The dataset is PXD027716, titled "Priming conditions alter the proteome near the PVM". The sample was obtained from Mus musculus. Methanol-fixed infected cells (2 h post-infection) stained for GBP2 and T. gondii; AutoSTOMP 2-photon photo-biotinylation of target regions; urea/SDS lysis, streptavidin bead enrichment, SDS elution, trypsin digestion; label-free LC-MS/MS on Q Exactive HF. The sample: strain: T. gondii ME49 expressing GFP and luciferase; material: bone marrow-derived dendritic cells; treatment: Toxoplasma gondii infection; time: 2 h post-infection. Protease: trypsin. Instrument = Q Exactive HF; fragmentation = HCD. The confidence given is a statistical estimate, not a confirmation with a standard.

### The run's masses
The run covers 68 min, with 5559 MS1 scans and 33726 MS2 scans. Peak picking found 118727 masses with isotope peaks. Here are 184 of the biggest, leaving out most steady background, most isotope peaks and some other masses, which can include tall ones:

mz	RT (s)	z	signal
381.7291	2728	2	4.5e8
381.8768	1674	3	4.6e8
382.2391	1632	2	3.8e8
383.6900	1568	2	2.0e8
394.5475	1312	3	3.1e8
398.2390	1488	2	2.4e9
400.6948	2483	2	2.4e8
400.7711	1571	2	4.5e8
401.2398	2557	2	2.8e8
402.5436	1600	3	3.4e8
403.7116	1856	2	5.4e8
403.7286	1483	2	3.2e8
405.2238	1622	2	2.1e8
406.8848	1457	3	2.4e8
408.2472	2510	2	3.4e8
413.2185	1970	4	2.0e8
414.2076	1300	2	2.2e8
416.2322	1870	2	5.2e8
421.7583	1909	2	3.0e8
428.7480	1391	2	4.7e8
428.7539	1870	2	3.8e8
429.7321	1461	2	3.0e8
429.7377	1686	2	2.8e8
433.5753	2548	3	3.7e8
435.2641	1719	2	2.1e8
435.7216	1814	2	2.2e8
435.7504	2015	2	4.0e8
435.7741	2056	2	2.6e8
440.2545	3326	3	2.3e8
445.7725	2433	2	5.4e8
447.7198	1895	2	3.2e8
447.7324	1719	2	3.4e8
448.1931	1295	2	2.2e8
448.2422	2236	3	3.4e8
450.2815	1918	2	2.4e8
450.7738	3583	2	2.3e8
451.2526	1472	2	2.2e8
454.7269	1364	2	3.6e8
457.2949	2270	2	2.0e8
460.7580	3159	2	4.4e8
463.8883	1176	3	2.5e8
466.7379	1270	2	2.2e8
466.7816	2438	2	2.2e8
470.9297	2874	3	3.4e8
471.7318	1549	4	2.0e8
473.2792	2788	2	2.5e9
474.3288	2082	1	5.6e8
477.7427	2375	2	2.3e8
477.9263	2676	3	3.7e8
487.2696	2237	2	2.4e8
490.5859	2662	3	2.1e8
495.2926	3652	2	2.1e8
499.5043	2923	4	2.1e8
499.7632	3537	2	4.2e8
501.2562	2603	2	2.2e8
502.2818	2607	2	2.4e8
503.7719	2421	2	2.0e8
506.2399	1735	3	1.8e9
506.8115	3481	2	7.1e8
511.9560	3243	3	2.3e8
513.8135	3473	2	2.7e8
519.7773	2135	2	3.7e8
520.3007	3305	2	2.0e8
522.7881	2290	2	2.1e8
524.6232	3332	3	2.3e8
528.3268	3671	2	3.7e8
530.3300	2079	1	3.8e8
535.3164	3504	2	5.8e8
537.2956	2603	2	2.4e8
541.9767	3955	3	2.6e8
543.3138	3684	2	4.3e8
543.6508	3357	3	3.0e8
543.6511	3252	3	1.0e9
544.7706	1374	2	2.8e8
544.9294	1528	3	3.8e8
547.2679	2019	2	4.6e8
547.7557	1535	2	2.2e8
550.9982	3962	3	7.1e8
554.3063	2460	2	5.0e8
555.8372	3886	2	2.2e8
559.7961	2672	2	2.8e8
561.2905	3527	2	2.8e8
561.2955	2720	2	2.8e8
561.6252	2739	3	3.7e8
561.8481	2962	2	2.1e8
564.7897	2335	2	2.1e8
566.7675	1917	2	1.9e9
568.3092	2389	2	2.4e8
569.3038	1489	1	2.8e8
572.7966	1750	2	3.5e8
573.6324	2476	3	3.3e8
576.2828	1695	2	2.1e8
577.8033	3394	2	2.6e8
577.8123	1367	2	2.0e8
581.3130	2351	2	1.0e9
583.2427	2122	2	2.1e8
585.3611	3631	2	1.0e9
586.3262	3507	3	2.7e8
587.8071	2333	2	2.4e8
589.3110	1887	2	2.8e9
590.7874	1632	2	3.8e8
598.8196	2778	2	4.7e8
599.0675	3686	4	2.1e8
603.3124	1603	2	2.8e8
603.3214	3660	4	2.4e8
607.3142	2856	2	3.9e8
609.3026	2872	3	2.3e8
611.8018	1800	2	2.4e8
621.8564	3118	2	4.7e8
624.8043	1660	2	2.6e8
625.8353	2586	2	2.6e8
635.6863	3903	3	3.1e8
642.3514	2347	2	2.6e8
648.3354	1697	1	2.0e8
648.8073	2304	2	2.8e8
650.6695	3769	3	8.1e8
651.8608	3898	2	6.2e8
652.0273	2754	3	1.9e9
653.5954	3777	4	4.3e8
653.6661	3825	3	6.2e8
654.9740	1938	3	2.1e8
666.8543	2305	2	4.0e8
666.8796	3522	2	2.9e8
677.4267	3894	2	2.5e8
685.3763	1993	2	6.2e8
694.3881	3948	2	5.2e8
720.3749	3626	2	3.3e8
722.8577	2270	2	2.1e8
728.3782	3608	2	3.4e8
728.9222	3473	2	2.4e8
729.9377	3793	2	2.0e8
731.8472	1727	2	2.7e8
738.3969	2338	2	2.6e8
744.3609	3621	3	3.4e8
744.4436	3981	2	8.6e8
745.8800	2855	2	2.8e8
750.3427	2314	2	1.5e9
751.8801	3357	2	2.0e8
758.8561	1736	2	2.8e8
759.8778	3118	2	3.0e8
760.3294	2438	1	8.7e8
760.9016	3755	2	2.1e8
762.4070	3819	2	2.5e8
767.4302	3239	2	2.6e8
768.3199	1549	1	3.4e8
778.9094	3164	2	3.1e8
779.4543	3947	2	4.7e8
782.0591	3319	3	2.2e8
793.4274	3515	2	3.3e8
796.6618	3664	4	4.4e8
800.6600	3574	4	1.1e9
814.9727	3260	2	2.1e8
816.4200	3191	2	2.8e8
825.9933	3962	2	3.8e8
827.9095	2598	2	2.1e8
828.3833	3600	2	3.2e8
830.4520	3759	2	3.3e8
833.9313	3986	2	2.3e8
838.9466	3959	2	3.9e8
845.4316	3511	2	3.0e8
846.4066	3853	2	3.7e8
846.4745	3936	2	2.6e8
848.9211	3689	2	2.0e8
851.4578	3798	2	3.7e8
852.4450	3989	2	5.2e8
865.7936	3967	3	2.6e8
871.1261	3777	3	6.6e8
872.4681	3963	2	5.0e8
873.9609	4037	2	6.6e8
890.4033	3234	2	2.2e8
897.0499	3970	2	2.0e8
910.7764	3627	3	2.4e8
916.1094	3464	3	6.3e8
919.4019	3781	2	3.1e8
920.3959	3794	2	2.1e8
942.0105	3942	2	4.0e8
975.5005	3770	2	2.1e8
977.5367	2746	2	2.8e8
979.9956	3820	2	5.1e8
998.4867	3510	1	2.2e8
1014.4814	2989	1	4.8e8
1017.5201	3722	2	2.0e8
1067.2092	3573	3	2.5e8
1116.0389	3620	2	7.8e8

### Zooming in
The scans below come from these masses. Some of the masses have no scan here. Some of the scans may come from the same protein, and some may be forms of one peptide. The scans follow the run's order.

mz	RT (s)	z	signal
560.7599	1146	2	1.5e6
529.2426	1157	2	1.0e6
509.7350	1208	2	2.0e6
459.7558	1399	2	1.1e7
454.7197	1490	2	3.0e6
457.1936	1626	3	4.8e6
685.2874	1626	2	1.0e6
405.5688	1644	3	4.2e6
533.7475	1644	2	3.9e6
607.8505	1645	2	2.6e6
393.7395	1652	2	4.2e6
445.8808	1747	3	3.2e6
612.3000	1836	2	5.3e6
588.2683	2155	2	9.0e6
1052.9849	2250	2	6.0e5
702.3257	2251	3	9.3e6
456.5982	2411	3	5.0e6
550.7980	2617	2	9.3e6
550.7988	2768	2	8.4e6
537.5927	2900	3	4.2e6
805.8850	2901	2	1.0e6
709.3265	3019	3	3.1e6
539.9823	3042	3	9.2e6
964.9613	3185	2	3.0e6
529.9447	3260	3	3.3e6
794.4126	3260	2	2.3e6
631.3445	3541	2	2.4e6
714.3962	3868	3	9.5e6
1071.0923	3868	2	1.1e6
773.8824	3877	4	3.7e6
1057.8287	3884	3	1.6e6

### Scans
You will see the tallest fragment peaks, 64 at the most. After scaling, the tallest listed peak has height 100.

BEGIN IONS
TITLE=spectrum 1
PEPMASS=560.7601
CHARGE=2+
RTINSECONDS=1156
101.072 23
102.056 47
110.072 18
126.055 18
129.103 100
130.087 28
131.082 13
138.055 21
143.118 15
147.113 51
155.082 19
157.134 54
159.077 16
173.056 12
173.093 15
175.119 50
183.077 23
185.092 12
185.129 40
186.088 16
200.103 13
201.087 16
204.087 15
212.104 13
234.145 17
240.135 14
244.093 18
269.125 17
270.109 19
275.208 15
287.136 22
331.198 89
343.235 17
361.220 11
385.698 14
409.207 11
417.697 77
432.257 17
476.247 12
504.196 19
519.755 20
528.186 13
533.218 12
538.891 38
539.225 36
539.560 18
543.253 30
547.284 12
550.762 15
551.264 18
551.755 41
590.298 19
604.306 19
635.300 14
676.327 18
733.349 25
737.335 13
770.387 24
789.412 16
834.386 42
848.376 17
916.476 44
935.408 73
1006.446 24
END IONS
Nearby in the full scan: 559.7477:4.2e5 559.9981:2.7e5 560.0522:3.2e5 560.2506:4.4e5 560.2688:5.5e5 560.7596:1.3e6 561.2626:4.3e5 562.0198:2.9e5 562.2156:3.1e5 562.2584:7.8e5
Interpreted peaks:
147.113,y1
234.145,y2
331.198,y3
590.298,y5
737.335,y6
834.386,y7
417.697,y7++
186.088,b2
287.136,b3
129.103,y1-H2O
130.087,y1-NH3
770.387,y7-CH4SO
385.698,y7-CH4SO++
269.125,b3-H2O
270.109,b3-NH3
101.072,a1
551.755,prec-H2O++
504.196,internal-PM[Oxidation]C[Carbamidomethyl]V
Proposed sequence: QGTPM[Oxidation]C[Carbamidomethyl]VPSK
Probability: 99%
From: Eukaryotic translation initiation factor 5B (Eif5b, Q05D44)

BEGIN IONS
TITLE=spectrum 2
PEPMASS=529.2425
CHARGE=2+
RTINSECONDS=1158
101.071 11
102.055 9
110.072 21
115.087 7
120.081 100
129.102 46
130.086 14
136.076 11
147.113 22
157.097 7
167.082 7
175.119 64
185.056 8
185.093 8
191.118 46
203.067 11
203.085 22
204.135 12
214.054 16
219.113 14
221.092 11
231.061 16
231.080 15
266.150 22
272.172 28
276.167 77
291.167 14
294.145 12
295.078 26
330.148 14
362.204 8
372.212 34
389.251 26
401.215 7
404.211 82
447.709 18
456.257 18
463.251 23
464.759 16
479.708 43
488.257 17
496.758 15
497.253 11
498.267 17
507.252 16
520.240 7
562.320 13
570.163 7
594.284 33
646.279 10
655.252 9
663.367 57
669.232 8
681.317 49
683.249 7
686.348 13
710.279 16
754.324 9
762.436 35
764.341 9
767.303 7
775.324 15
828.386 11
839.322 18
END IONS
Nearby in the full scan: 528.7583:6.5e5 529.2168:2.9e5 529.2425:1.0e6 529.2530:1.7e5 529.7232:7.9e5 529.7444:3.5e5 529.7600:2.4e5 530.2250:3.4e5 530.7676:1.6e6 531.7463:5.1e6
Interpreted peaks:
175.119,y1
276.167,y2
389.251,y3
404.211,y6++
479.708,y7++
669.232,b5
372.212,y6-CH4SO++
447.709,y7-CH4SO++
520.240,prec-H2O++
570.163,internal-C[Trioxidation]RDM[Oxidation]
Proposed sequence: VC[Trioxidation]RDM[Oxidation]ITR
Probability: 75%
Close rivals: anything else (confidence 25%)
From: Polyadenylate-binding protein 1 (Pabpc1, P29341), if the peptide is right

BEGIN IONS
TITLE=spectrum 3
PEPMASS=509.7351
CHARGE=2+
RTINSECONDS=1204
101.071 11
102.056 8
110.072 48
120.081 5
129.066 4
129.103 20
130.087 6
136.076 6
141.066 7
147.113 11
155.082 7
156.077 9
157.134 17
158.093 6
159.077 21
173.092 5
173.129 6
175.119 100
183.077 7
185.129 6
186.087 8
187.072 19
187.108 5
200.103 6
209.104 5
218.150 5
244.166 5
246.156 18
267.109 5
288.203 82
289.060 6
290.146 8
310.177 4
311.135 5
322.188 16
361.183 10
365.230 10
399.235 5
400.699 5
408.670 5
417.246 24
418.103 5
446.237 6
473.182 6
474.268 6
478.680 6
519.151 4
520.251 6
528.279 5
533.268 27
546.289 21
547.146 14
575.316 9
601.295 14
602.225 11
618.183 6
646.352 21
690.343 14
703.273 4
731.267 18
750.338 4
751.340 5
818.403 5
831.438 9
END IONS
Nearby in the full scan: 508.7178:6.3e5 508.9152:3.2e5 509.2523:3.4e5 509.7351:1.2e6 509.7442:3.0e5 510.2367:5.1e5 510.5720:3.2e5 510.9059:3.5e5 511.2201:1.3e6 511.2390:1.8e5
Interpreted peaks:
175.119,y1
288.203,y2
417.246,y3
546.289,y4
185.129,b2
322.188,b3
473.182,b4
602.225,b5
731.267,b6
158.093,y1-NH3
399.235,y3-H2O
528.279,y4-H2O
408.670,y6-H2O++
157.134,a2
703.273,a6
209.104,internal-AH
289.060,internal-HC[Trioxidation]
418.103,internal-HC[Trioxidation]E
547.146,internal-HC[Trioxidation]EE
102.056,immonium E
110.072,immonium H
Proposed sequence: LAHC[Trioxidation]EELR
Probability: 90%
From: Eukaryotic translation initiation factor 5B (Eif5b, Q05D44)

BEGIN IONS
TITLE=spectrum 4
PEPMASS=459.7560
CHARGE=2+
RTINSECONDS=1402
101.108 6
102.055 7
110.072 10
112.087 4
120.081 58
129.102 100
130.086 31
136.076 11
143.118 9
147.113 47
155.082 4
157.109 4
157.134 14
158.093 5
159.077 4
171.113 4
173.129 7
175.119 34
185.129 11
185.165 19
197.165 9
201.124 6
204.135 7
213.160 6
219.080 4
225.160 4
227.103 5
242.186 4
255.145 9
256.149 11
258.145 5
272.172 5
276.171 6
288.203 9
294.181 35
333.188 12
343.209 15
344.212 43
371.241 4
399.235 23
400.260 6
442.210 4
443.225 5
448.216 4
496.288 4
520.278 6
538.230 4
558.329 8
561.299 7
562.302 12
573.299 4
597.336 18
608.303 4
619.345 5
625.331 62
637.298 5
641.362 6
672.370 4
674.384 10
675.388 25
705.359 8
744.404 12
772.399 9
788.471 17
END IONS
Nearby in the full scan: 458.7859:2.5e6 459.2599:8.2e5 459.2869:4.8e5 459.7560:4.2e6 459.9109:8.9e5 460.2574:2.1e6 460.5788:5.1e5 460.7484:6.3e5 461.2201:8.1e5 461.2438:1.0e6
Interpreted peaks:
147.113,y1
294.181,y2
520.278,y4
399.235,b3
496.288,b4
625.331,b5
772.399,b6
129.102,y1-H2O
130.086,y1-NH3
276.171,y2-H2O
608.303,b5-NH3
371.241,a3
597.336,a5
744.404,a6
101.108,immonium K
102.055,immonium E
112.087,immonium R-NH3
120.081,immonium F
Proposed sequence: RLEPEFK
Probability: 98%
From: Antiviral innate immune response receptor RIG-I (Rigi, Q6Q899)
Likely also present: KLILDSAR, charge 2, m/z 458.28; its peaks: y1 175.119, b2 242.186, y3 333.188, y4 448.216, y5 561.299, y6 674.384

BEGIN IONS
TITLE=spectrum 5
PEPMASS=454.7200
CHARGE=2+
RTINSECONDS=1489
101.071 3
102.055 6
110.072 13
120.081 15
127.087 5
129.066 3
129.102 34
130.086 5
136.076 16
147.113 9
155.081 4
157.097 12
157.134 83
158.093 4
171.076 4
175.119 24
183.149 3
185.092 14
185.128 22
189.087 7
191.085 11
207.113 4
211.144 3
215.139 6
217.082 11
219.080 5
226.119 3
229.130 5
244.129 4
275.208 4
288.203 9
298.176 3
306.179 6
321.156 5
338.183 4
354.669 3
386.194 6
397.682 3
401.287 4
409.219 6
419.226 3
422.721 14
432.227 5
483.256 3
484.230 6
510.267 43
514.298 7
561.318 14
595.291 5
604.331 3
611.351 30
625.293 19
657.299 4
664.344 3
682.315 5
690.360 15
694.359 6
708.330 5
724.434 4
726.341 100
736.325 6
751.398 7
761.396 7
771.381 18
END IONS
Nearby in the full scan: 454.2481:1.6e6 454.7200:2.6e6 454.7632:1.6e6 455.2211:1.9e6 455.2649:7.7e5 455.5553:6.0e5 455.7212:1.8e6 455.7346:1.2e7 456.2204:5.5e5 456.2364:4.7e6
Interpreted peaks:
175.119,y1
288.203,y2
401.287,y3
561.318,y4
690.360,y5
761.396,y6
219.080,b2
158.093,y1-NH3
155.081,b2-CH4SO
191.085,a2
422.721,prec-CH4SO++
102.055,immonium E
Proposed sequence: M[Oxidation]AEC[Carbamidomethyl]LIR
Probability: 90%
From: Antiviral innate immune response receptor RIG-I (Rigi, Q6Q899)

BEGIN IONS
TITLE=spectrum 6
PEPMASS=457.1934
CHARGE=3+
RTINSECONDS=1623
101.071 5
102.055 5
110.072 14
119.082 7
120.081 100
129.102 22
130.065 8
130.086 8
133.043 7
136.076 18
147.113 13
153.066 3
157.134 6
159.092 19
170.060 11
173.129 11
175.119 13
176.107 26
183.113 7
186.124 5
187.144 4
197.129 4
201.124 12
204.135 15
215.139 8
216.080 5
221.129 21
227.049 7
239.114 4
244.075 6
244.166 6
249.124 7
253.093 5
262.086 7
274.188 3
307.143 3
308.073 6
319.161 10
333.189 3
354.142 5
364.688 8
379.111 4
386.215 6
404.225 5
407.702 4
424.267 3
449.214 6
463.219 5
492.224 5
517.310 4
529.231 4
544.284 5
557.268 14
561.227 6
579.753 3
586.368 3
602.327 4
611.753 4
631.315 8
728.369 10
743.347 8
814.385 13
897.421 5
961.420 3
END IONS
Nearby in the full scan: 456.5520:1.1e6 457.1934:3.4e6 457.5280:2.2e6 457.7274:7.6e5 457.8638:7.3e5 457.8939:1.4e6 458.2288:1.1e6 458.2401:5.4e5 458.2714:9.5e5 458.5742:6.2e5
Interpreted peaks:
147.113,y1
204.135,y2
319.161,y3
557.268,y5
743.347,y6
814.385,y7
961.420,y8
561.227,y9++
611.753,y10++
249.124,b2
129.102,y1-H2O
130.086,y1-NH3
186.124,y2-H2O
897.421,y8-CH4SO
529.231,y9-CH4SO++
579.753,y10-CH4SO++
221.129,a2
239.114,internal-TH
244.075,internal-TC[Carbamidomethyl]-H2O
253.093,internal-HD
262.086,internal-TC[Carbamidomethyl]
308.073,internal-C[Carbamidomethyl]M[Oxidation]
354.142,internal-THD
379.111,internal-C[Carbamidomethyl]M[Oxidation]A
110.072,immonium H
120.081,immonium F
133.043,immonium C(cam)
159.092,immonium W
Proposed sequence: FTC[Carbamidomethyl]M[Oxidation]AWTHDGK
Probability: 99%
From: Prolyl endopeptidase (Prep, Q9QUR6)

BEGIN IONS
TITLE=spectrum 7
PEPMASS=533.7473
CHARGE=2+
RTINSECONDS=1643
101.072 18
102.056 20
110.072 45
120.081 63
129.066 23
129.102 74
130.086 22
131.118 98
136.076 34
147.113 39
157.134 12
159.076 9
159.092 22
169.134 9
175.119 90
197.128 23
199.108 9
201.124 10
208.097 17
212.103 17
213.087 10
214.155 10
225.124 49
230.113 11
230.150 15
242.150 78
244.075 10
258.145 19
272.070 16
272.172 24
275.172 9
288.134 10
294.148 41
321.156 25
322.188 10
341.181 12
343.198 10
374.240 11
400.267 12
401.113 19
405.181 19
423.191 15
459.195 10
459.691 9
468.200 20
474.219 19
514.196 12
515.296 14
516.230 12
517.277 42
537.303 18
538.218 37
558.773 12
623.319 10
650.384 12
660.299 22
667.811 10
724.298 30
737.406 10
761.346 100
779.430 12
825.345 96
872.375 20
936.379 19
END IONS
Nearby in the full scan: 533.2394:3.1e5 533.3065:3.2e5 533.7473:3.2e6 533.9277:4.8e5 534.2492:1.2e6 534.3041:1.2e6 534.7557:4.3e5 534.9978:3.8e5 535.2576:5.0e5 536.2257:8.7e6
Interpreted peaks:
147.113,y1
294.148,y2
423.191,y3
538.218,y4
724.298,y5
825.345,y6
242.150,b2
343.198,b3
129.102,y1-H2O
130.086,y1-NH3
230.150,y2-CH4SO
405.181,y3-H2O
474.219,y4-CH4SO
660.299,y5-CH4SO
761.346,y6-CH4SO
936.379,y7-NH3
468.200,y7-H2O++
225.124,b2-NH3
214.155,a2
101.072,immonium Q
102.056,immonium E
159.092,immonium W
Proposed sequence: LQTWDEM[Oxidation]K
Probability: 99%
From: Antiviral innate immune response receptor RIG-I (Rigi, Q6Q899)

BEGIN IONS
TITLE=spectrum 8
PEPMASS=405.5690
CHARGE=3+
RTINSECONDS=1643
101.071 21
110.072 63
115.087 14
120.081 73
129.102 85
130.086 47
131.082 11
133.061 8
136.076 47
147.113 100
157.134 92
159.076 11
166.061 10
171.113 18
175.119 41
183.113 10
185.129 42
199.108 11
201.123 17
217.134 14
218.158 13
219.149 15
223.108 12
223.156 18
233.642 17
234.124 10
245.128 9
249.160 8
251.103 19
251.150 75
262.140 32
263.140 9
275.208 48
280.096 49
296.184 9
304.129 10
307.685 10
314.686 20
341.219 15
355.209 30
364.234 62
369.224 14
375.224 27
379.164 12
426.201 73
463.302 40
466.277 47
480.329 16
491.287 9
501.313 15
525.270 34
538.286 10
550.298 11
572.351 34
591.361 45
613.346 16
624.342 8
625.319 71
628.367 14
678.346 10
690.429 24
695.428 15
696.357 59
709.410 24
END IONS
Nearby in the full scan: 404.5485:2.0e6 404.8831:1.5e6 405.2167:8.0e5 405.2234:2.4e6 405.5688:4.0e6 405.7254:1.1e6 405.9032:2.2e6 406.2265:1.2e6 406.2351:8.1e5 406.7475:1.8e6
Interpreted peaks:
147.113,y1
275.208,y2
426.201,y3
525.270,y4
263.140,y4++
624.342,y5
251.150,b2
364.234,b3
463.302,b4
591.361,b5
296.184,b5++
690.429,b6
129.102,y1-H2O
130.086,y1-NH3
223.156,a2
341.219,internal-IVQ
379.164,internal-VC[Trioxidation]K
101.071,immonium Q
110.072,immonium H
Proposed sequence: LHIVQVVC[Trioxidation]KK
Probability: 90%
From: Chloride intracellular channel protein 1 (Clic1, Q9Z1Q5)

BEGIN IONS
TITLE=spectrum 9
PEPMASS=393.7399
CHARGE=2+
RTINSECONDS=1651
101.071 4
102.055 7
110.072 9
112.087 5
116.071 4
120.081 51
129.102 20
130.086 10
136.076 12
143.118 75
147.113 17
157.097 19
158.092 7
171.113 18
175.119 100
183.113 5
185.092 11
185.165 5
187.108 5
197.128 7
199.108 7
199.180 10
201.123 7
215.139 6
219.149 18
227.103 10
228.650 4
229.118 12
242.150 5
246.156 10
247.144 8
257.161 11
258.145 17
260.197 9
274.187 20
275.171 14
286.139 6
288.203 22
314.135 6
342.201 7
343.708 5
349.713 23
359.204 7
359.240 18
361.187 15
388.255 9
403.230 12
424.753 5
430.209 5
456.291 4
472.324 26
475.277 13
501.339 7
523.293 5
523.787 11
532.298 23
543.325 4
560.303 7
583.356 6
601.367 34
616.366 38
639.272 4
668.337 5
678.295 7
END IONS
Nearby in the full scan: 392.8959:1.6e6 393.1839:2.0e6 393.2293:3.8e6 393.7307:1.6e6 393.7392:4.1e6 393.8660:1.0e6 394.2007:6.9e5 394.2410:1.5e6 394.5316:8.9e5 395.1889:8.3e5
Interpreted peaks:
147.113,y1
275.171,y2
388.255,y3
501.339,y4
616.366,y5
171.113,b2
286.139,b3
129.102,y1-H2O
130.086,y1-NH3
257.161,y2-H2O
143.118,a2
258.145,a3
342.201,internal-DLI
101.071,immonium Q
Proposed sequence: AVDLIQK
Probability: 80%
Close rivals: anything else (confidence 20%)
From: Flap endonuclease 1 (Fen1, P39749) (or a close relative), if the peptide is right

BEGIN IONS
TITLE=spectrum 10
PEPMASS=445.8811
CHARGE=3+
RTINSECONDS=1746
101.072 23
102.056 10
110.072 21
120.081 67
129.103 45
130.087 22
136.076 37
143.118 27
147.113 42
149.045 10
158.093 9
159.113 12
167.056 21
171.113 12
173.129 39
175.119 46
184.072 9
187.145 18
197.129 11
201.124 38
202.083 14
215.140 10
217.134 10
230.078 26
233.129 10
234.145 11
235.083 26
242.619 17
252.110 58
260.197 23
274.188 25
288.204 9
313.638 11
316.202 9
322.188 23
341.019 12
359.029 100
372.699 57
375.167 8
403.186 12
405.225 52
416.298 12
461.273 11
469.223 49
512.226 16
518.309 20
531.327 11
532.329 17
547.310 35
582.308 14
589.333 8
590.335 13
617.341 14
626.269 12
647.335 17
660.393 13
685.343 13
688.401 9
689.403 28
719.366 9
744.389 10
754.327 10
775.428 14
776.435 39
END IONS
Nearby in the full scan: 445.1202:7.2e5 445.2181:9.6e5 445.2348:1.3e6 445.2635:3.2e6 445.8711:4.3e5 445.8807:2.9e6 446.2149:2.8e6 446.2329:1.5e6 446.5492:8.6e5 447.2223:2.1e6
Interpreted peaks:
175.119,y1
322.188,y2
469.223,y3
582.308,y4
252.110,b2
512.226,b4
626.269,b5
313.638,b5++
754.327,b6
158.093,y1-NH3
405.225,y3-CH4SO
518.309,y4-CH4SO
235.083,b2-NH3
375.167,internal-PYN
101.072,immonium Q
110.072,immonium H
120.081,immonium F
136.076,immonium Y
Proposed sequence: NHPYNQIM[Oxidation]FR
Probability: 99%
From: Antiviral innate immune response receptor RIG-I (Rigi, Q6Q899)

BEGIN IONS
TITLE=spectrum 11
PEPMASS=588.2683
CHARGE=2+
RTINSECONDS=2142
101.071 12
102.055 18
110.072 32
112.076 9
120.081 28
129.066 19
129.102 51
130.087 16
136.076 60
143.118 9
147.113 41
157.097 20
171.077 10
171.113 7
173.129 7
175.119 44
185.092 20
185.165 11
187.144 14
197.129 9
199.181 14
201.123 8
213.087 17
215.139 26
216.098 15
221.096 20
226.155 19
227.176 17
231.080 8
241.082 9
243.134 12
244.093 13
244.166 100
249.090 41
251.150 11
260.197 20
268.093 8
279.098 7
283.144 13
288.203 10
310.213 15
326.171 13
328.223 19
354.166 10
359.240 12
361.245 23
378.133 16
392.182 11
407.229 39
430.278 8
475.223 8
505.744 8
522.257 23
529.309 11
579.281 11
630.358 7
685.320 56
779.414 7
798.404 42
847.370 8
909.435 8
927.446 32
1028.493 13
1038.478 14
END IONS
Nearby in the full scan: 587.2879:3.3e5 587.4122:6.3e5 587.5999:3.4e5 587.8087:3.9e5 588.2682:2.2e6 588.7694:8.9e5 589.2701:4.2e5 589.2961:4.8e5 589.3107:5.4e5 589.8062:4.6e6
Interpreted peaks:
147.113,y1
244.166,y2
407.229,y3
522.257,y4
685.320,y5
798.404,y6
927.446,y7
1028.493,y8
249.090,b2
378.133,b3
129.102,y1-H2O
130.087,y1-NH3
226.155,y2-H2O
909.435,y7-H2O
505.744,y8-H2O++
185.092,b2-CH4SO
231.080,b2-H2O
221.096,a2
215.139,internal-EL-CO
243.134,internal-EL
279.098,internal-YD
392.182,internal-LYD
102.055,immonium E
136.076,immonium Y
Proposed sequence: M[Oxidation]TELYDYPK
Probability: 99%
From: Prolyl endopeptidase (Prep, Q9QUR6)

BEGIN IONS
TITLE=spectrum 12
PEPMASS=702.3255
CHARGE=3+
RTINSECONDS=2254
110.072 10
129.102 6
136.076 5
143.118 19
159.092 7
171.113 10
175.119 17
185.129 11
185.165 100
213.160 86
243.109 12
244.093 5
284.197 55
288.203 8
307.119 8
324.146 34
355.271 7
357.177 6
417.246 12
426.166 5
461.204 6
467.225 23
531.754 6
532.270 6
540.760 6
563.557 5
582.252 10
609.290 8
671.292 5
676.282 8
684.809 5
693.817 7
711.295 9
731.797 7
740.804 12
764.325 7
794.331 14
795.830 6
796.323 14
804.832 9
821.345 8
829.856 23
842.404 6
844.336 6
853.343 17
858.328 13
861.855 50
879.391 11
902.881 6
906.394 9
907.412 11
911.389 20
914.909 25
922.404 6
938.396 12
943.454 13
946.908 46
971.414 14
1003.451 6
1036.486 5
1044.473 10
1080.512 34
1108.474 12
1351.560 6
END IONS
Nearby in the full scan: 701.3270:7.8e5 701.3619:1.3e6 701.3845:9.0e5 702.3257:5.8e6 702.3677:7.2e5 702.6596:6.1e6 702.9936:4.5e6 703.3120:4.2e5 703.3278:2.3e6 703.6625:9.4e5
Interpreted peaks:
175.119,y1
467.225,y3
582.252,y4
711.295,y5
858.328,y6
971.414,y7
1108.474,y8
1351.560,y10
676.282,y10++
740.804,y11++
804.832,y12++
861.855,y13++
911.389,y14++
946.908,y15++
1003.451,y16++
213.160,b2
284.197,b3
794.331,y6-CH4SO
907.412,y7-CH4SO
1044.473,y8-CH4SO
731.797,y11-H2O++
795.830,y12-H2O++
796.323,y12-NH3++
829.856,y13-CH4SO++
853.343,y13-NH3++
879.391,y14-CH4SO++
902.881,y14-NH3++
914.909,y15-CH4SO++
938.396,y15-NH3++
185.165,a2
143.118,internal-AV-CO
171.113,internal-AV
185.129,internal-LA
243.109,internal-NQ
244.093,internal-EN
110.072,immonium H
136.076,immonium Y
Proposed sequence: VLAVNQENEHLM[Oxidation]EDYER
Probability: 99%
From: Alpha-actinin-4 (Actn4, P57780)

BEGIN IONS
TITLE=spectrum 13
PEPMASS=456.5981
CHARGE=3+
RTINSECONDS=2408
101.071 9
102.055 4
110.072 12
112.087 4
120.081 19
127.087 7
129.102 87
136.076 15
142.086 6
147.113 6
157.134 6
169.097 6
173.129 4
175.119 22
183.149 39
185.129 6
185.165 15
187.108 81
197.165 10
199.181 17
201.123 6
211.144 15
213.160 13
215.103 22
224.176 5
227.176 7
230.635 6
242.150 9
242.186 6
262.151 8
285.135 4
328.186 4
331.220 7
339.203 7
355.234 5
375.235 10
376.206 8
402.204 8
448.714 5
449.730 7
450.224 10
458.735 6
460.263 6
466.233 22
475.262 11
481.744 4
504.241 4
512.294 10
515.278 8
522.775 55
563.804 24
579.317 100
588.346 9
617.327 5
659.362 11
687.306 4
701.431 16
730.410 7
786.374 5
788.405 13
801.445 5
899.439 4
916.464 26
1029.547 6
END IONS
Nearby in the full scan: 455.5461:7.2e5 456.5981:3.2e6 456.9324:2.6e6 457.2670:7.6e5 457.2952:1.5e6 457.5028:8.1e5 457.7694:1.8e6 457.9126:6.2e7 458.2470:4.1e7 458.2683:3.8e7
Interpreted peaks:
175.119,y1
262.151,y2
375.235,y3
512.294,y4
659.362,y5
788.405,y6
916.464,y7
458.735,y7++
1029.547,y8
515.278,y8++
563.804,y9++
376.206,y9+++
242.186,b2
899.439,y7-NH3
449.730,y7-H2O++
450.224,y7-NH3++
224.176,b2-H2O
339.203,internal-PIQ
101.071,immonium Q
102.055,immonium E
110.072,immonium H
112.087,immonium R-NH3
120.081,immonium F
Proposed sequence: KLPIQEFHLSR
Probability: 99%
From: Flap endonuclease 1 (Fen1, P39749)

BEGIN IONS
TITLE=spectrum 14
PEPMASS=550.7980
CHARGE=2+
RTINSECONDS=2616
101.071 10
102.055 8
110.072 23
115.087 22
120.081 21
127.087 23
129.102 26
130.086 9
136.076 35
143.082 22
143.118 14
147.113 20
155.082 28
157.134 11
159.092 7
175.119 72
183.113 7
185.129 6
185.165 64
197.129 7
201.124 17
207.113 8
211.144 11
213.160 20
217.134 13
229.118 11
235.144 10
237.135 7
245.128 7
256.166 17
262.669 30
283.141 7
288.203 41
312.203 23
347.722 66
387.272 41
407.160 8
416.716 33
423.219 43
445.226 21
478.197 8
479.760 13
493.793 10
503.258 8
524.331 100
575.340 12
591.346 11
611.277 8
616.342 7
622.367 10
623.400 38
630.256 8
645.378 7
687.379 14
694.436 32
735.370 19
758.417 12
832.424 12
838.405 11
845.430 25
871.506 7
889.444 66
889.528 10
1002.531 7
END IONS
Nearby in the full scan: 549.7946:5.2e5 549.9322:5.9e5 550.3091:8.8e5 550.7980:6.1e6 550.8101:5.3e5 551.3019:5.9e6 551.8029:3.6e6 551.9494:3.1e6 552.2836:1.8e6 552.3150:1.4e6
Interpreted peaks:
175.119,y1
288.203,y2
387.272,y3
524.331,y4
623.400,y5
312.203,y5++
694.436,y6
347.722,y6++
845.430,y7
423.219,y7++
479.760,y8++
143.082,b2
256.166,b3
407.160,b4
478.197,b5
115.087,a2
157.134,internal-AL-CO
185.129,internal-AL
185.165,internal-VI-CO
213.160,internal-VI
237.135,internal-VH
110.072,immonium H
Proposed sequence: AALC[Trioxidation]AVHVIR
Probability: 90%
From: AP-1 complex subunit gamma-1 (Ap1g1, P22892)

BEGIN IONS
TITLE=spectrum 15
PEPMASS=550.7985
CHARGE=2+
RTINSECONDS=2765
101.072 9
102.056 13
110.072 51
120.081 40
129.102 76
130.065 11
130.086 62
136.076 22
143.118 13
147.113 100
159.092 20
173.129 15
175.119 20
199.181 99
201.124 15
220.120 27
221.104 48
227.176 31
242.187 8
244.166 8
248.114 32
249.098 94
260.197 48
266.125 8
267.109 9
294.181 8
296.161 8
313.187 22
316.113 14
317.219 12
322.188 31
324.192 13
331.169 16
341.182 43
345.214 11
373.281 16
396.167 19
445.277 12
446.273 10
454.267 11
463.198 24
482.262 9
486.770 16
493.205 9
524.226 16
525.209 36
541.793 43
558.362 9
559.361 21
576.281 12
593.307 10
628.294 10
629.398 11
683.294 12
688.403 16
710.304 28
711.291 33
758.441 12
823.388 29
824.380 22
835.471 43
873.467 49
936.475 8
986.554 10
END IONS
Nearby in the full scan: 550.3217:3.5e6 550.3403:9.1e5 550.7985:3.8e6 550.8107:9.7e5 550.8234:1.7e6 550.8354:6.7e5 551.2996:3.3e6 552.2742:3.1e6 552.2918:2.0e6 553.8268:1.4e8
Interpreted peaks:
147.113,y1
260.197,y2
373.281,y3
559.361,y4
688.403,y5
835.471,y6
486.770,y7++
266.125,b2
129.102,y1-H2O
130.086,y1-NH3
242.187,y2-H2O
248.114,b2-H2O
249.098,b2-NH3
396.167,b3-NH3
524.226,b4-H2O
525.209,b4-NH3
710.304,b5-H2O
711.291,b5-NH3
823.388,b6-H2O
824.380,b6-NH3
936.475,b7-H2O
101.072,a1
541.793,prec-H2O++
463.198,internal-FEW
576.281,internal-FEWL
102.056,immonium E
110.072,immonium H
120.081,immonium F
159.092,immonium W
Proposed sequence: QHFEWLLK
Probability: 99%
From: Prolyl endopeptidase (Prep, Q9QUR6)
Likely also present: LLDEAIQAVK, charge 2, m/z 550.32; its peaks: b2 227.176, y3 317.219, y4 445.277, y5 558.362, y6 629.398, y7 758.441, y8 873.467, y9 986.554

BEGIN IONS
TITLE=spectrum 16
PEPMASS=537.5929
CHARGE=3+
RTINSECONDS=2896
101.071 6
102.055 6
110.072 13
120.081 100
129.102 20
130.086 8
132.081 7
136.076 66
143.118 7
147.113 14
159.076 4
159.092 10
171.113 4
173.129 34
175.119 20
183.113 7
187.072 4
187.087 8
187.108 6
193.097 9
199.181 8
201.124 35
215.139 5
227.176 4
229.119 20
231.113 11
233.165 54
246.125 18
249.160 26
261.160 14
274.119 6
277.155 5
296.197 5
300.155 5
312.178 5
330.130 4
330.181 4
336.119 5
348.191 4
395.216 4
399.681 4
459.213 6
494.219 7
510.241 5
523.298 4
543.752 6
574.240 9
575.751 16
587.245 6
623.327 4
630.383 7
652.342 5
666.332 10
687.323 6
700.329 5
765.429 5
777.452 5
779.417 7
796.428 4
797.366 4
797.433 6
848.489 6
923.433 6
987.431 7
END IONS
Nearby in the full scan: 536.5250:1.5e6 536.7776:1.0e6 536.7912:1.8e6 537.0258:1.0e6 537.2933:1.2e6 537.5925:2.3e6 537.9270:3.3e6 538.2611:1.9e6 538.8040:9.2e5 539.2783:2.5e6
Interpreted peaks:
175.119,y1
312.178,y2
459.213,y3
574.240,y4
687.323,y5
987.431,y8
494.219,y8++
575.751,y9++
261.160,b2
348.191,b3
395.216,y3-CH4SO
510.241,y4-CH4SO
623.327,y5-CH4SO
797.366,y6-H2O
399.681,y6-NH3++
923.433,y8-CH4SO
543.752,y9-CH4SO++
330.181,b3-H2O
233.165,a2
173.129,internal-LS-CO
183.113,internal-LS-H2O
201.124,internal-LS
229.119,internal-LD
249.160,internal-LY-CO
277.155,internal-LY
336.119,internal-YGD
101.071,immonium Q
110.072,immonium H
120.081,immonium F
136.076,immonium Y
Proposed sequence: FLSLYGDQLDM[Oxidation]HR
Probability: 99%
From: Isochorismatase domain-containing protein 1 (Isoc1, Q91V64)

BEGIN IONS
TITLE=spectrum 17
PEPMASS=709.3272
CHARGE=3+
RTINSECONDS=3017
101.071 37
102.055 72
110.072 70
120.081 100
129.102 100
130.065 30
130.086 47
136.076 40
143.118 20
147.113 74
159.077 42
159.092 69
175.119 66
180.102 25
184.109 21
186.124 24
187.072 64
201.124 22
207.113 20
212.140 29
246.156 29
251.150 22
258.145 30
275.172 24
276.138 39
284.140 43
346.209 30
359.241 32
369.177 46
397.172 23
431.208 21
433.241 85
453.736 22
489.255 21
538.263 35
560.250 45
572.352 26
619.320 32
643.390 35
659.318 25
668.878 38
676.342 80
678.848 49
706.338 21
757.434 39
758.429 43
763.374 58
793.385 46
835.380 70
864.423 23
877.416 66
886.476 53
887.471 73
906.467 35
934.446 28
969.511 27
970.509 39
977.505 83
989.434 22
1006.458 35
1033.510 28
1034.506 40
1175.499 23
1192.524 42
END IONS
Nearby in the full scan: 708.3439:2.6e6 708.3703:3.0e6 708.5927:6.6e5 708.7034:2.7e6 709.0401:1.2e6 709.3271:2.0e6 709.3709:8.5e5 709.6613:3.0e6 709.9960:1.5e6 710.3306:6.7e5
Interpreted peaks:
147.113,y1
275.172,y2
346.209,y3
433.241,y4
619.320,y5
676.342,y6
763.374,y7
877.416,y8
1006.458,y9
1192.524,y11
276.138,b2
706.338,b5
835.380,b6
934.446,b7
129.102,y1-H2O
130.086,y1-NH3
258.145,y2-NH3
659.318,y6-NH3
989.434,y9-NH3
1175.499,y11-NH3
212.140,b2-CH4SO
431.208,internal-PWF
560.250,internal-PWFE
101.071,immonium Q
102.055,immonium E
120.081,immonium F
159.092,immonium W
Proposed sequence: M[Oxidation]KPWFEVGEENSGWSAQK
Probability: 99%
From: General vesicular transport factor p115 (Uso1, Q9Z1Z0)

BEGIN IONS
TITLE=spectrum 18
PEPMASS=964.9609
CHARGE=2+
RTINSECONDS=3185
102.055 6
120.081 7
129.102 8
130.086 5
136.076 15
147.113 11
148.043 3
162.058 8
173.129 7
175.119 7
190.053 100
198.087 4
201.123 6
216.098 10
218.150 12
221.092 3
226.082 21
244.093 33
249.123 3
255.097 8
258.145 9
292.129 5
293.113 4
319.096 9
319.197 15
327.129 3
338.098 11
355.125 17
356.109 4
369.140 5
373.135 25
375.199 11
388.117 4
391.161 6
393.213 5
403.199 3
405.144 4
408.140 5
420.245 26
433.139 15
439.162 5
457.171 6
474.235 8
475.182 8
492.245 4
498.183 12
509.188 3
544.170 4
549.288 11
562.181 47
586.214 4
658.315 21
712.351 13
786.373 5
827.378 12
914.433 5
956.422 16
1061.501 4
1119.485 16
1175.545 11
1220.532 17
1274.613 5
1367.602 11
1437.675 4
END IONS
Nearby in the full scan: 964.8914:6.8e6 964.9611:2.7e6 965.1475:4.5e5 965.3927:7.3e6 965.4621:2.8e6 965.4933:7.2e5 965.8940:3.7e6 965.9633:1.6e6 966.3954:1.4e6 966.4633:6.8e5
Interpreted peaks:
175.119,y1
375.199,y3
658.315,y6
786.373,y7
914.433,y8
1061.501,y9
1175.545,y10
1274.613,y11
1437.675,y12
201.123,b2
258.145,b3
492.245,b5
403.199,b4-H2O
474.235,b5-H2O
173.129,a2
292.129,internal-GYA
102.055,immonium E
120.081,immonium F
136.076,immonium Y
Proposed sequence: SLGYAYVNFQQPADAER
Probability: 99%
From: Polyadenylate-binding protein 1 (Pabpc1, P29341)

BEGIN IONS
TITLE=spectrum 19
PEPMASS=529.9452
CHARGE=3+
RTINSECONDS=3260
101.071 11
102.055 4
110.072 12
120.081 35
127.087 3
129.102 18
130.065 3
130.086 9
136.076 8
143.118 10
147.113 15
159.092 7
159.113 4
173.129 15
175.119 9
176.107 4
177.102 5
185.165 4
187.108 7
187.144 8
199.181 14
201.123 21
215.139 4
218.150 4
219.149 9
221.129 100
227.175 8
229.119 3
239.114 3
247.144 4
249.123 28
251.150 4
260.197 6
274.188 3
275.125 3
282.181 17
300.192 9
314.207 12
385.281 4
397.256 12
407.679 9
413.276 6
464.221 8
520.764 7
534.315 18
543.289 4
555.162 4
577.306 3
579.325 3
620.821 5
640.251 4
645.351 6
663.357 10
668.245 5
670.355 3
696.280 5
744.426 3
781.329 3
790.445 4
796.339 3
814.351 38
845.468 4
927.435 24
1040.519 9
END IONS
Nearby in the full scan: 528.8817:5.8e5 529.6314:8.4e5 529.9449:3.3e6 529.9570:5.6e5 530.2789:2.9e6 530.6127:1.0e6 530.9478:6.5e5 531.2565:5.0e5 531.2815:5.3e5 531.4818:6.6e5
Interpreted peaks:
147.113,y1
260.197,y2
397.256,y3
534.315,y4
663.357,y5
814.351,y6
407.679,y6++
927.435,y7
464.221,y7++
1040.519,y8
520.764,y8++
577.306,y9++
620.821,y10++
670.355,y11++
249.123,b2
129.102,y1-H2O
130.086,y1-NH3
645.351,y5-H2O
796.339,y6-H2O
221.129,a2
159.113,internal-VS-CO
173.129,internal-SL-CO
187.108,internal-VS
199.181,internal-LL-CO
201.123,internal-SL
219.149,internal-FV-CO
227.175,internal-LL
247.144,internal-FV
251.150,internal-HL
275.125,internal-HH
282.181,internal-VSL-H2O
300.192,internal-VSL
314.207,internal-SLL
413.276,internal-VSLL
555.162,internal-C[Trioxidation]EHH
102.055,immonium E
110.072,immonium H
120.081,immonium F
Proposed sequence: TFVSLLIC[Trioxidation]EHHLK
Probability: 90%
From: Antiviral innate immune response receptor RIG-I (Rigi, Q6Q899)

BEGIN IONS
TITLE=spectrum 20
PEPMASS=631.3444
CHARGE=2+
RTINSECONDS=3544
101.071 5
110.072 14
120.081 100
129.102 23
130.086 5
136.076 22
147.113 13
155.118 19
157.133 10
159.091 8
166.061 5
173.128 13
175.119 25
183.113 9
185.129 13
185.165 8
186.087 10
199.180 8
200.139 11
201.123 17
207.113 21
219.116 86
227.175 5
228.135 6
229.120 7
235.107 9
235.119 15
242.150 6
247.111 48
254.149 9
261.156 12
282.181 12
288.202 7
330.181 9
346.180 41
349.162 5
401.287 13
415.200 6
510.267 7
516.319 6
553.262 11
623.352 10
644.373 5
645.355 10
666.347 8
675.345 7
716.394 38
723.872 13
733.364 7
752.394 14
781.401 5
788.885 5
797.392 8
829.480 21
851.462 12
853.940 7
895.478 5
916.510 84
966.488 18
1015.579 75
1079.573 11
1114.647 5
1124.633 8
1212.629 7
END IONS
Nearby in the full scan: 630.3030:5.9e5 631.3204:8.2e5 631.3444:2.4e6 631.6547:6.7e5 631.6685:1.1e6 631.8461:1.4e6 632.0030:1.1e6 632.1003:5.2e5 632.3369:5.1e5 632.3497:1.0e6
Interpreted peaks:
175.119,y1
288.202,y2
401.287,y3
516.319,y4
645.355,y5
716.394,y6
829.480,y7
916.510,y8
1015.579,y9
1114.647,y10
247.111,b2
346.180,b3
183.113,b2-CH4SO
282.181,b3-CH4SO
415.200,b4-H2O
219.116,a2
157.133,internal-IA-CO
173.128,internal-SI-CO
185.129,internal-IA
199.180,internal-LL-CO
201.123,internal-SI
227.175,internal-LL
229.120,internal-DL
Proposed sequence: M[Oxidation]VVSIAEDLLR
Probability: 99%
From: HEAT repeat-containing protein 5B (Heatr5b, Q8C547)

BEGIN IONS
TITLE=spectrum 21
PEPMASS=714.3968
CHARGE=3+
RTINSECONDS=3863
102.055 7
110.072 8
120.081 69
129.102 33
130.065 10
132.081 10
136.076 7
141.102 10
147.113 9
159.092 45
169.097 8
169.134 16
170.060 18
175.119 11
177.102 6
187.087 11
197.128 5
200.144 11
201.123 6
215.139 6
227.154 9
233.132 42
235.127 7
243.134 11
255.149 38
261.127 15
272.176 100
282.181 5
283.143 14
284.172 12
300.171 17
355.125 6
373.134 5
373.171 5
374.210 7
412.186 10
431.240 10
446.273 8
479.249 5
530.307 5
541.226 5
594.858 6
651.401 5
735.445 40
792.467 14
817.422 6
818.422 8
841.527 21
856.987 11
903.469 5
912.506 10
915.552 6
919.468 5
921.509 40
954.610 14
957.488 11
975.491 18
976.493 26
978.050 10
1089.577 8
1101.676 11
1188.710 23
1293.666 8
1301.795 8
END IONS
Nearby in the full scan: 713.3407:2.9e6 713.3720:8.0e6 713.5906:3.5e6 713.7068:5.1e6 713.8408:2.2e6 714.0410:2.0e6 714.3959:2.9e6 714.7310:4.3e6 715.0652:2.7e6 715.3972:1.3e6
Interpreted peaks:
175.119,y1
446.273,y4
841.527,y8
954.610,y9
1101.676,y10
1188.710,y11
594.858,y11++
1301.795,y12
651.401,y12++
735.445,y14++
792.467,y15++
856.987,y16++
921.509,y17++
978.050,y18++
300.171,b2
912.506,y17-H2O++
272.176,a2
141.102,internal-PA-CO
169.097,internal-PA
197.128,internal-LT-H2O
201.123,internal-LS
215.139,internal-LT
243.134,internal-IE
282.181,internal-PAL
355.125,internal-EEN-H2O
373.134,internal-EEN
412.186,internal-ENPA
102.055,immonium E
120.081,immonium F
159.092,immonium W
Proposed sequence: WIEENPALSFLKPGILTGR
Probability: 99%
From: Antiviral innate immune response receptor RIG-I (Rigi, Q6Q899)
Likely also present: M[Oxidation]ILDSLGVGFLGTGTEVFHK, charge 3, m/z 713.04; its peaks: y1 147.113, b2 261.127, y2 284.172, b3 374.210, y3 431.240, y4 530.307, y7 817.422, y9 975.491

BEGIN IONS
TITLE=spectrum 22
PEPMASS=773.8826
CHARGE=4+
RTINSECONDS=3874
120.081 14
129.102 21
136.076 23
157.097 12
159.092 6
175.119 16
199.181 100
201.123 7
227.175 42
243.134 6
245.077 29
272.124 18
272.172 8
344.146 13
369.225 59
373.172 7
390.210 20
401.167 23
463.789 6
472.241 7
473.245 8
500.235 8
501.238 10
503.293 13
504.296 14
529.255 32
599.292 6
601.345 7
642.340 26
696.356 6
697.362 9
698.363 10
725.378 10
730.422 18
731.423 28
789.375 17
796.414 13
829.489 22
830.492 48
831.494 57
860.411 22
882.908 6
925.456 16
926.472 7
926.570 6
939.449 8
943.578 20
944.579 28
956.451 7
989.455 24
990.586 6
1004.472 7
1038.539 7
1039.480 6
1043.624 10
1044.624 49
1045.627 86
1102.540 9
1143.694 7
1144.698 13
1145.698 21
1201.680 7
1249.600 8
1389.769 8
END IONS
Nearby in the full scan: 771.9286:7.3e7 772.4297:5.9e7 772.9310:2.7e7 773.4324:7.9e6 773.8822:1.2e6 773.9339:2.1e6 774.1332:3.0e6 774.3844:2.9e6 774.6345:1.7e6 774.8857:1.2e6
Interpreted peaks:
175.119,y1
272.172,y2
369.225,y3
529.255,y4
642.340,y5
789.375,y6
860.411,y7
989.455,y8
1102.540,y9
1249.600,y10
227.175,b2
725.378,y6-CH4SO
796.414,y7-CH4SO
925.456,y8-CH4SO
1038.539,y9-CH4SO
199.181,a2
120.081,immonium F
136.076,immonium Y
Proposed sequence: LLYGTEVHTDTNKIEEFLEAM[Oxidation]LC[Carbamidomethyl]PPR
Probability: 90%
From: Chloride intracellular channel protein 1 (Clic1, Q9Z1Q5)

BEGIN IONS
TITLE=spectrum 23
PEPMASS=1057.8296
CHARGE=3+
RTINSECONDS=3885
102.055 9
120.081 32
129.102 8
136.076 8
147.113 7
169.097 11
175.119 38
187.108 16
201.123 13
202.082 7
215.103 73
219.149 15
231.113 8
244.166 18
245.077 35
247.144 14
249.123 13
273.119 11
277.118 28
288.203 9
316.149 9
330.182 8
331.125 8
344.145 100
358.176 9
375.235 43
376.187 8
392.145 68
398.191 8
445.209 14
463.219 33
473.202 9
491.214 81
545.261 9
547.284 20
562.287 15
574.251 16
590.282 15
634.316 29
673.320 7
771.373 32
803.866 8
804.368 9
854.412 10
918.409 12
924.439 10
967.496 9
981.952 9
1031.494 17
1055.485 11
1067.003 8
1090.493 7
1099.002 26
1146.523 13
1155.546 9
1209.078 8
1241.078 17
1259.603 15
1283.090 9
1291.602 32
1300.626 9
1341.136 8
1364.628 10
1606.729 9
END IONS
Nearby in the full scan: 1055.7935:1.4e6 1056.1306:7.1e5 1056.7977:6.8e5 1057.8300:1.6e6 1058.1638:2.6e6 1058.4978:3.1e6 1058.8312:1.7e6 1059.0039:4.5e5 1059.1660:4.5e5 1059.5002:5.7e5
Interpreted peaks:
175.119,y1
288.203,y2
375.235,y3
547.284,y5
634.316,y6
771.373,y7
918.409,y8
1031.494,y9
1146.523,y10
1364.628,y12
1606.729,y14
803.866,y14++
924.439,y16++
981.952,y17++
1055.485,y18++
1099.002,y19++
1155.546,y20++
1241.078,y22++
1291.602,y23++
1341.136,y24++
215.103,b2
344.145,b3
491.214,b4
590.282,b5
854.412,y8-CH4SO
967.496,y9-CH4SO
1300.626,y12-CH4SO
1067.003,y19-CH4SO++
1090.493,y19-NH3++
1209.078,y22-CH4SO++
1259.603,y23-CH4SO++
1283.090,y23-NH3++
473.202,b4-H2O
673.320,b6-H2O
187.108,a2
316.149,a3
463.219,a4
562.287,a5
201.123,internal-VT
219.149,internal-FV-CO
245.077,internal-DE
247.144,internal-FV
249.123,internal-EF-CO
273.119,internal-TGN
277.118,internal-EF
358.176,internal-EFV-H2O
376.187,internal-EFV
392.145,internal-DEF
102.055,immonium E
120.081,immonium F
804.368,y14++ isotope
Proposed sequence: VDEFVTGNLSFDQINQAFDLM[Oxidation]HSGDSIR
Probability: 99%
From: Alcohol dehydrogenase class-3 (Adh5, P28474)

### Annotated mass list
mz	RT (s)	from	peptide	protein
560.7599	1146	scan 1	QGTPM[Oxidation]C[Carbamidomethyl]VPSK	Eif5b
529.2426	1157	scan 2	VC[Trioxidation]RDM[Oxidation]ITR (uncertain)	Pabpc1, if the peptide is right
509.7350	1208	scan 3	LAHC[Trioxidation]EELR	Eif5b
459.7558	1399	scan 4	RLEPEFK	Rigi
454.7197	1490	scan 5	M[Oxidation]AEC[Carbamidomethyl]LIR	Rigi
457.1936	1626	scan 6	FTC[Carbamidomethyl]M[Oxidation]AWTHDGK	Prep
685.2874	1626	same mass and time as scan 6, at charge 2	FTC[Carbamidomethyl]M[Oxidation]AWTHDGK	Prep
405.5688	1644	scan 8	LHIVQVVC[Trioxidation]KK	Clic1
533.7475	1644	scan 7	LQTWDEM[Oxidation]K	Rigi
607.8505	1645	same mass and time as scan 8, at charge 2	LHIVQVVC[Trioxidation]KK	Clic1
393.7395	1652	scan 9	AVDLIQK (uncertain)	Fen1 (or a close relative), if the peptide is right
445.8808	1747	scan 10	NHPYNQIM[Oxidation]FR	Rigi
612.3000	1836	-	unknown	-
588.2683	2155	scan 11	M[Oxidation]TELYDYPK	Prep
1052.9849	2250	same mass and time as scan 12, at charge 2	VLAVNQENEHLM[Oxidation]EDYER	Actn4
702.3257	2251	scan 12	VLAVNQENEHLM[Oxidation]EDYER	Actn4
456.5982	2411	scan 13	KLPIQEFHLSR	Fen1
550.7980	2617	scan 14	AALC[Trioxidation]AVHVIR	Ap1g1
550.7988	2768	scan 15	QHFEWLLK	Prep
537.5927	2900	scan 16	FLSLYGDQLDM[Oxidation]HR	Isoc1
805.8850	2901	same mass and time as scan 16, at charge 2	FLSLYGDQLDM[Oxidation]HR	Isoc1
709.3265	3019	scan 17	M[Oxidation]KPWFEVGEENSGWSAQK	Uso1
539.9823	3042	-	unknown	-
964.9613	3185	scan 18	SLGYAYVNFQQPADAER	Pabpc1
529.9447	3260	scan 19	TFVSLLIC[Trioxidation]EHHLK	Rigi
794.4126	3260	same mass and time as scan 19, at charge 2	TFVSLLIC[Trioxidation]EHHLK	Rigi
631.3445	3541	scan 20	M[Oxidation]VVSIAEDLLR	Heatr5b
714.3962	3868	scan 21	WIEENPALSFLKPGILTGR	Rigi
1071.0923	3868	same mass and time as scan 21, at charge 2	WIEENPALSFLKPGILTGR	Rigi
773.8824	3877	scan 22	LLYGTEVHTDTNKIEEFLEAM[Oxidation]LC[Carbamidomethyl]PPR	Clic1
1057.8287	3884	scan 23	VDEFVTGNLSFDQINQAFDLM[Oxidation]HSGDSIR	Adh5

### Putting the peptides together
- Scans 1 and 3: 2 peptides of Eukaryotic translation initiation factor 5B (Eif5b, Q05D44). These scans cover residues 846-853 and 1117-1126 of its 1216 residues.
- Scans 4, 5, 7, 10, 19 and 21: 6 peptides of Antiviral innate immune response receptor RIG-I (Rigi, Q6Q899). These scans cover residues 109-115, 155-161, 272-284, 381-390, 647-665 and 769-776 of its 926 residues.
- Scans 6, 11 and 15: 3 peptides of Prolyl endopeptidase (Prep, Q9QUR6). These scans cover residues 67-75, 173-183 and 606-613 of its 710 residues.
- Scans 8 and 22: 2 peptides of Chloride intracellular channel protein 1 (Clic1, Q9Z1Q5). These scans cover residues 67-92 and 184-193 of its 241 residues.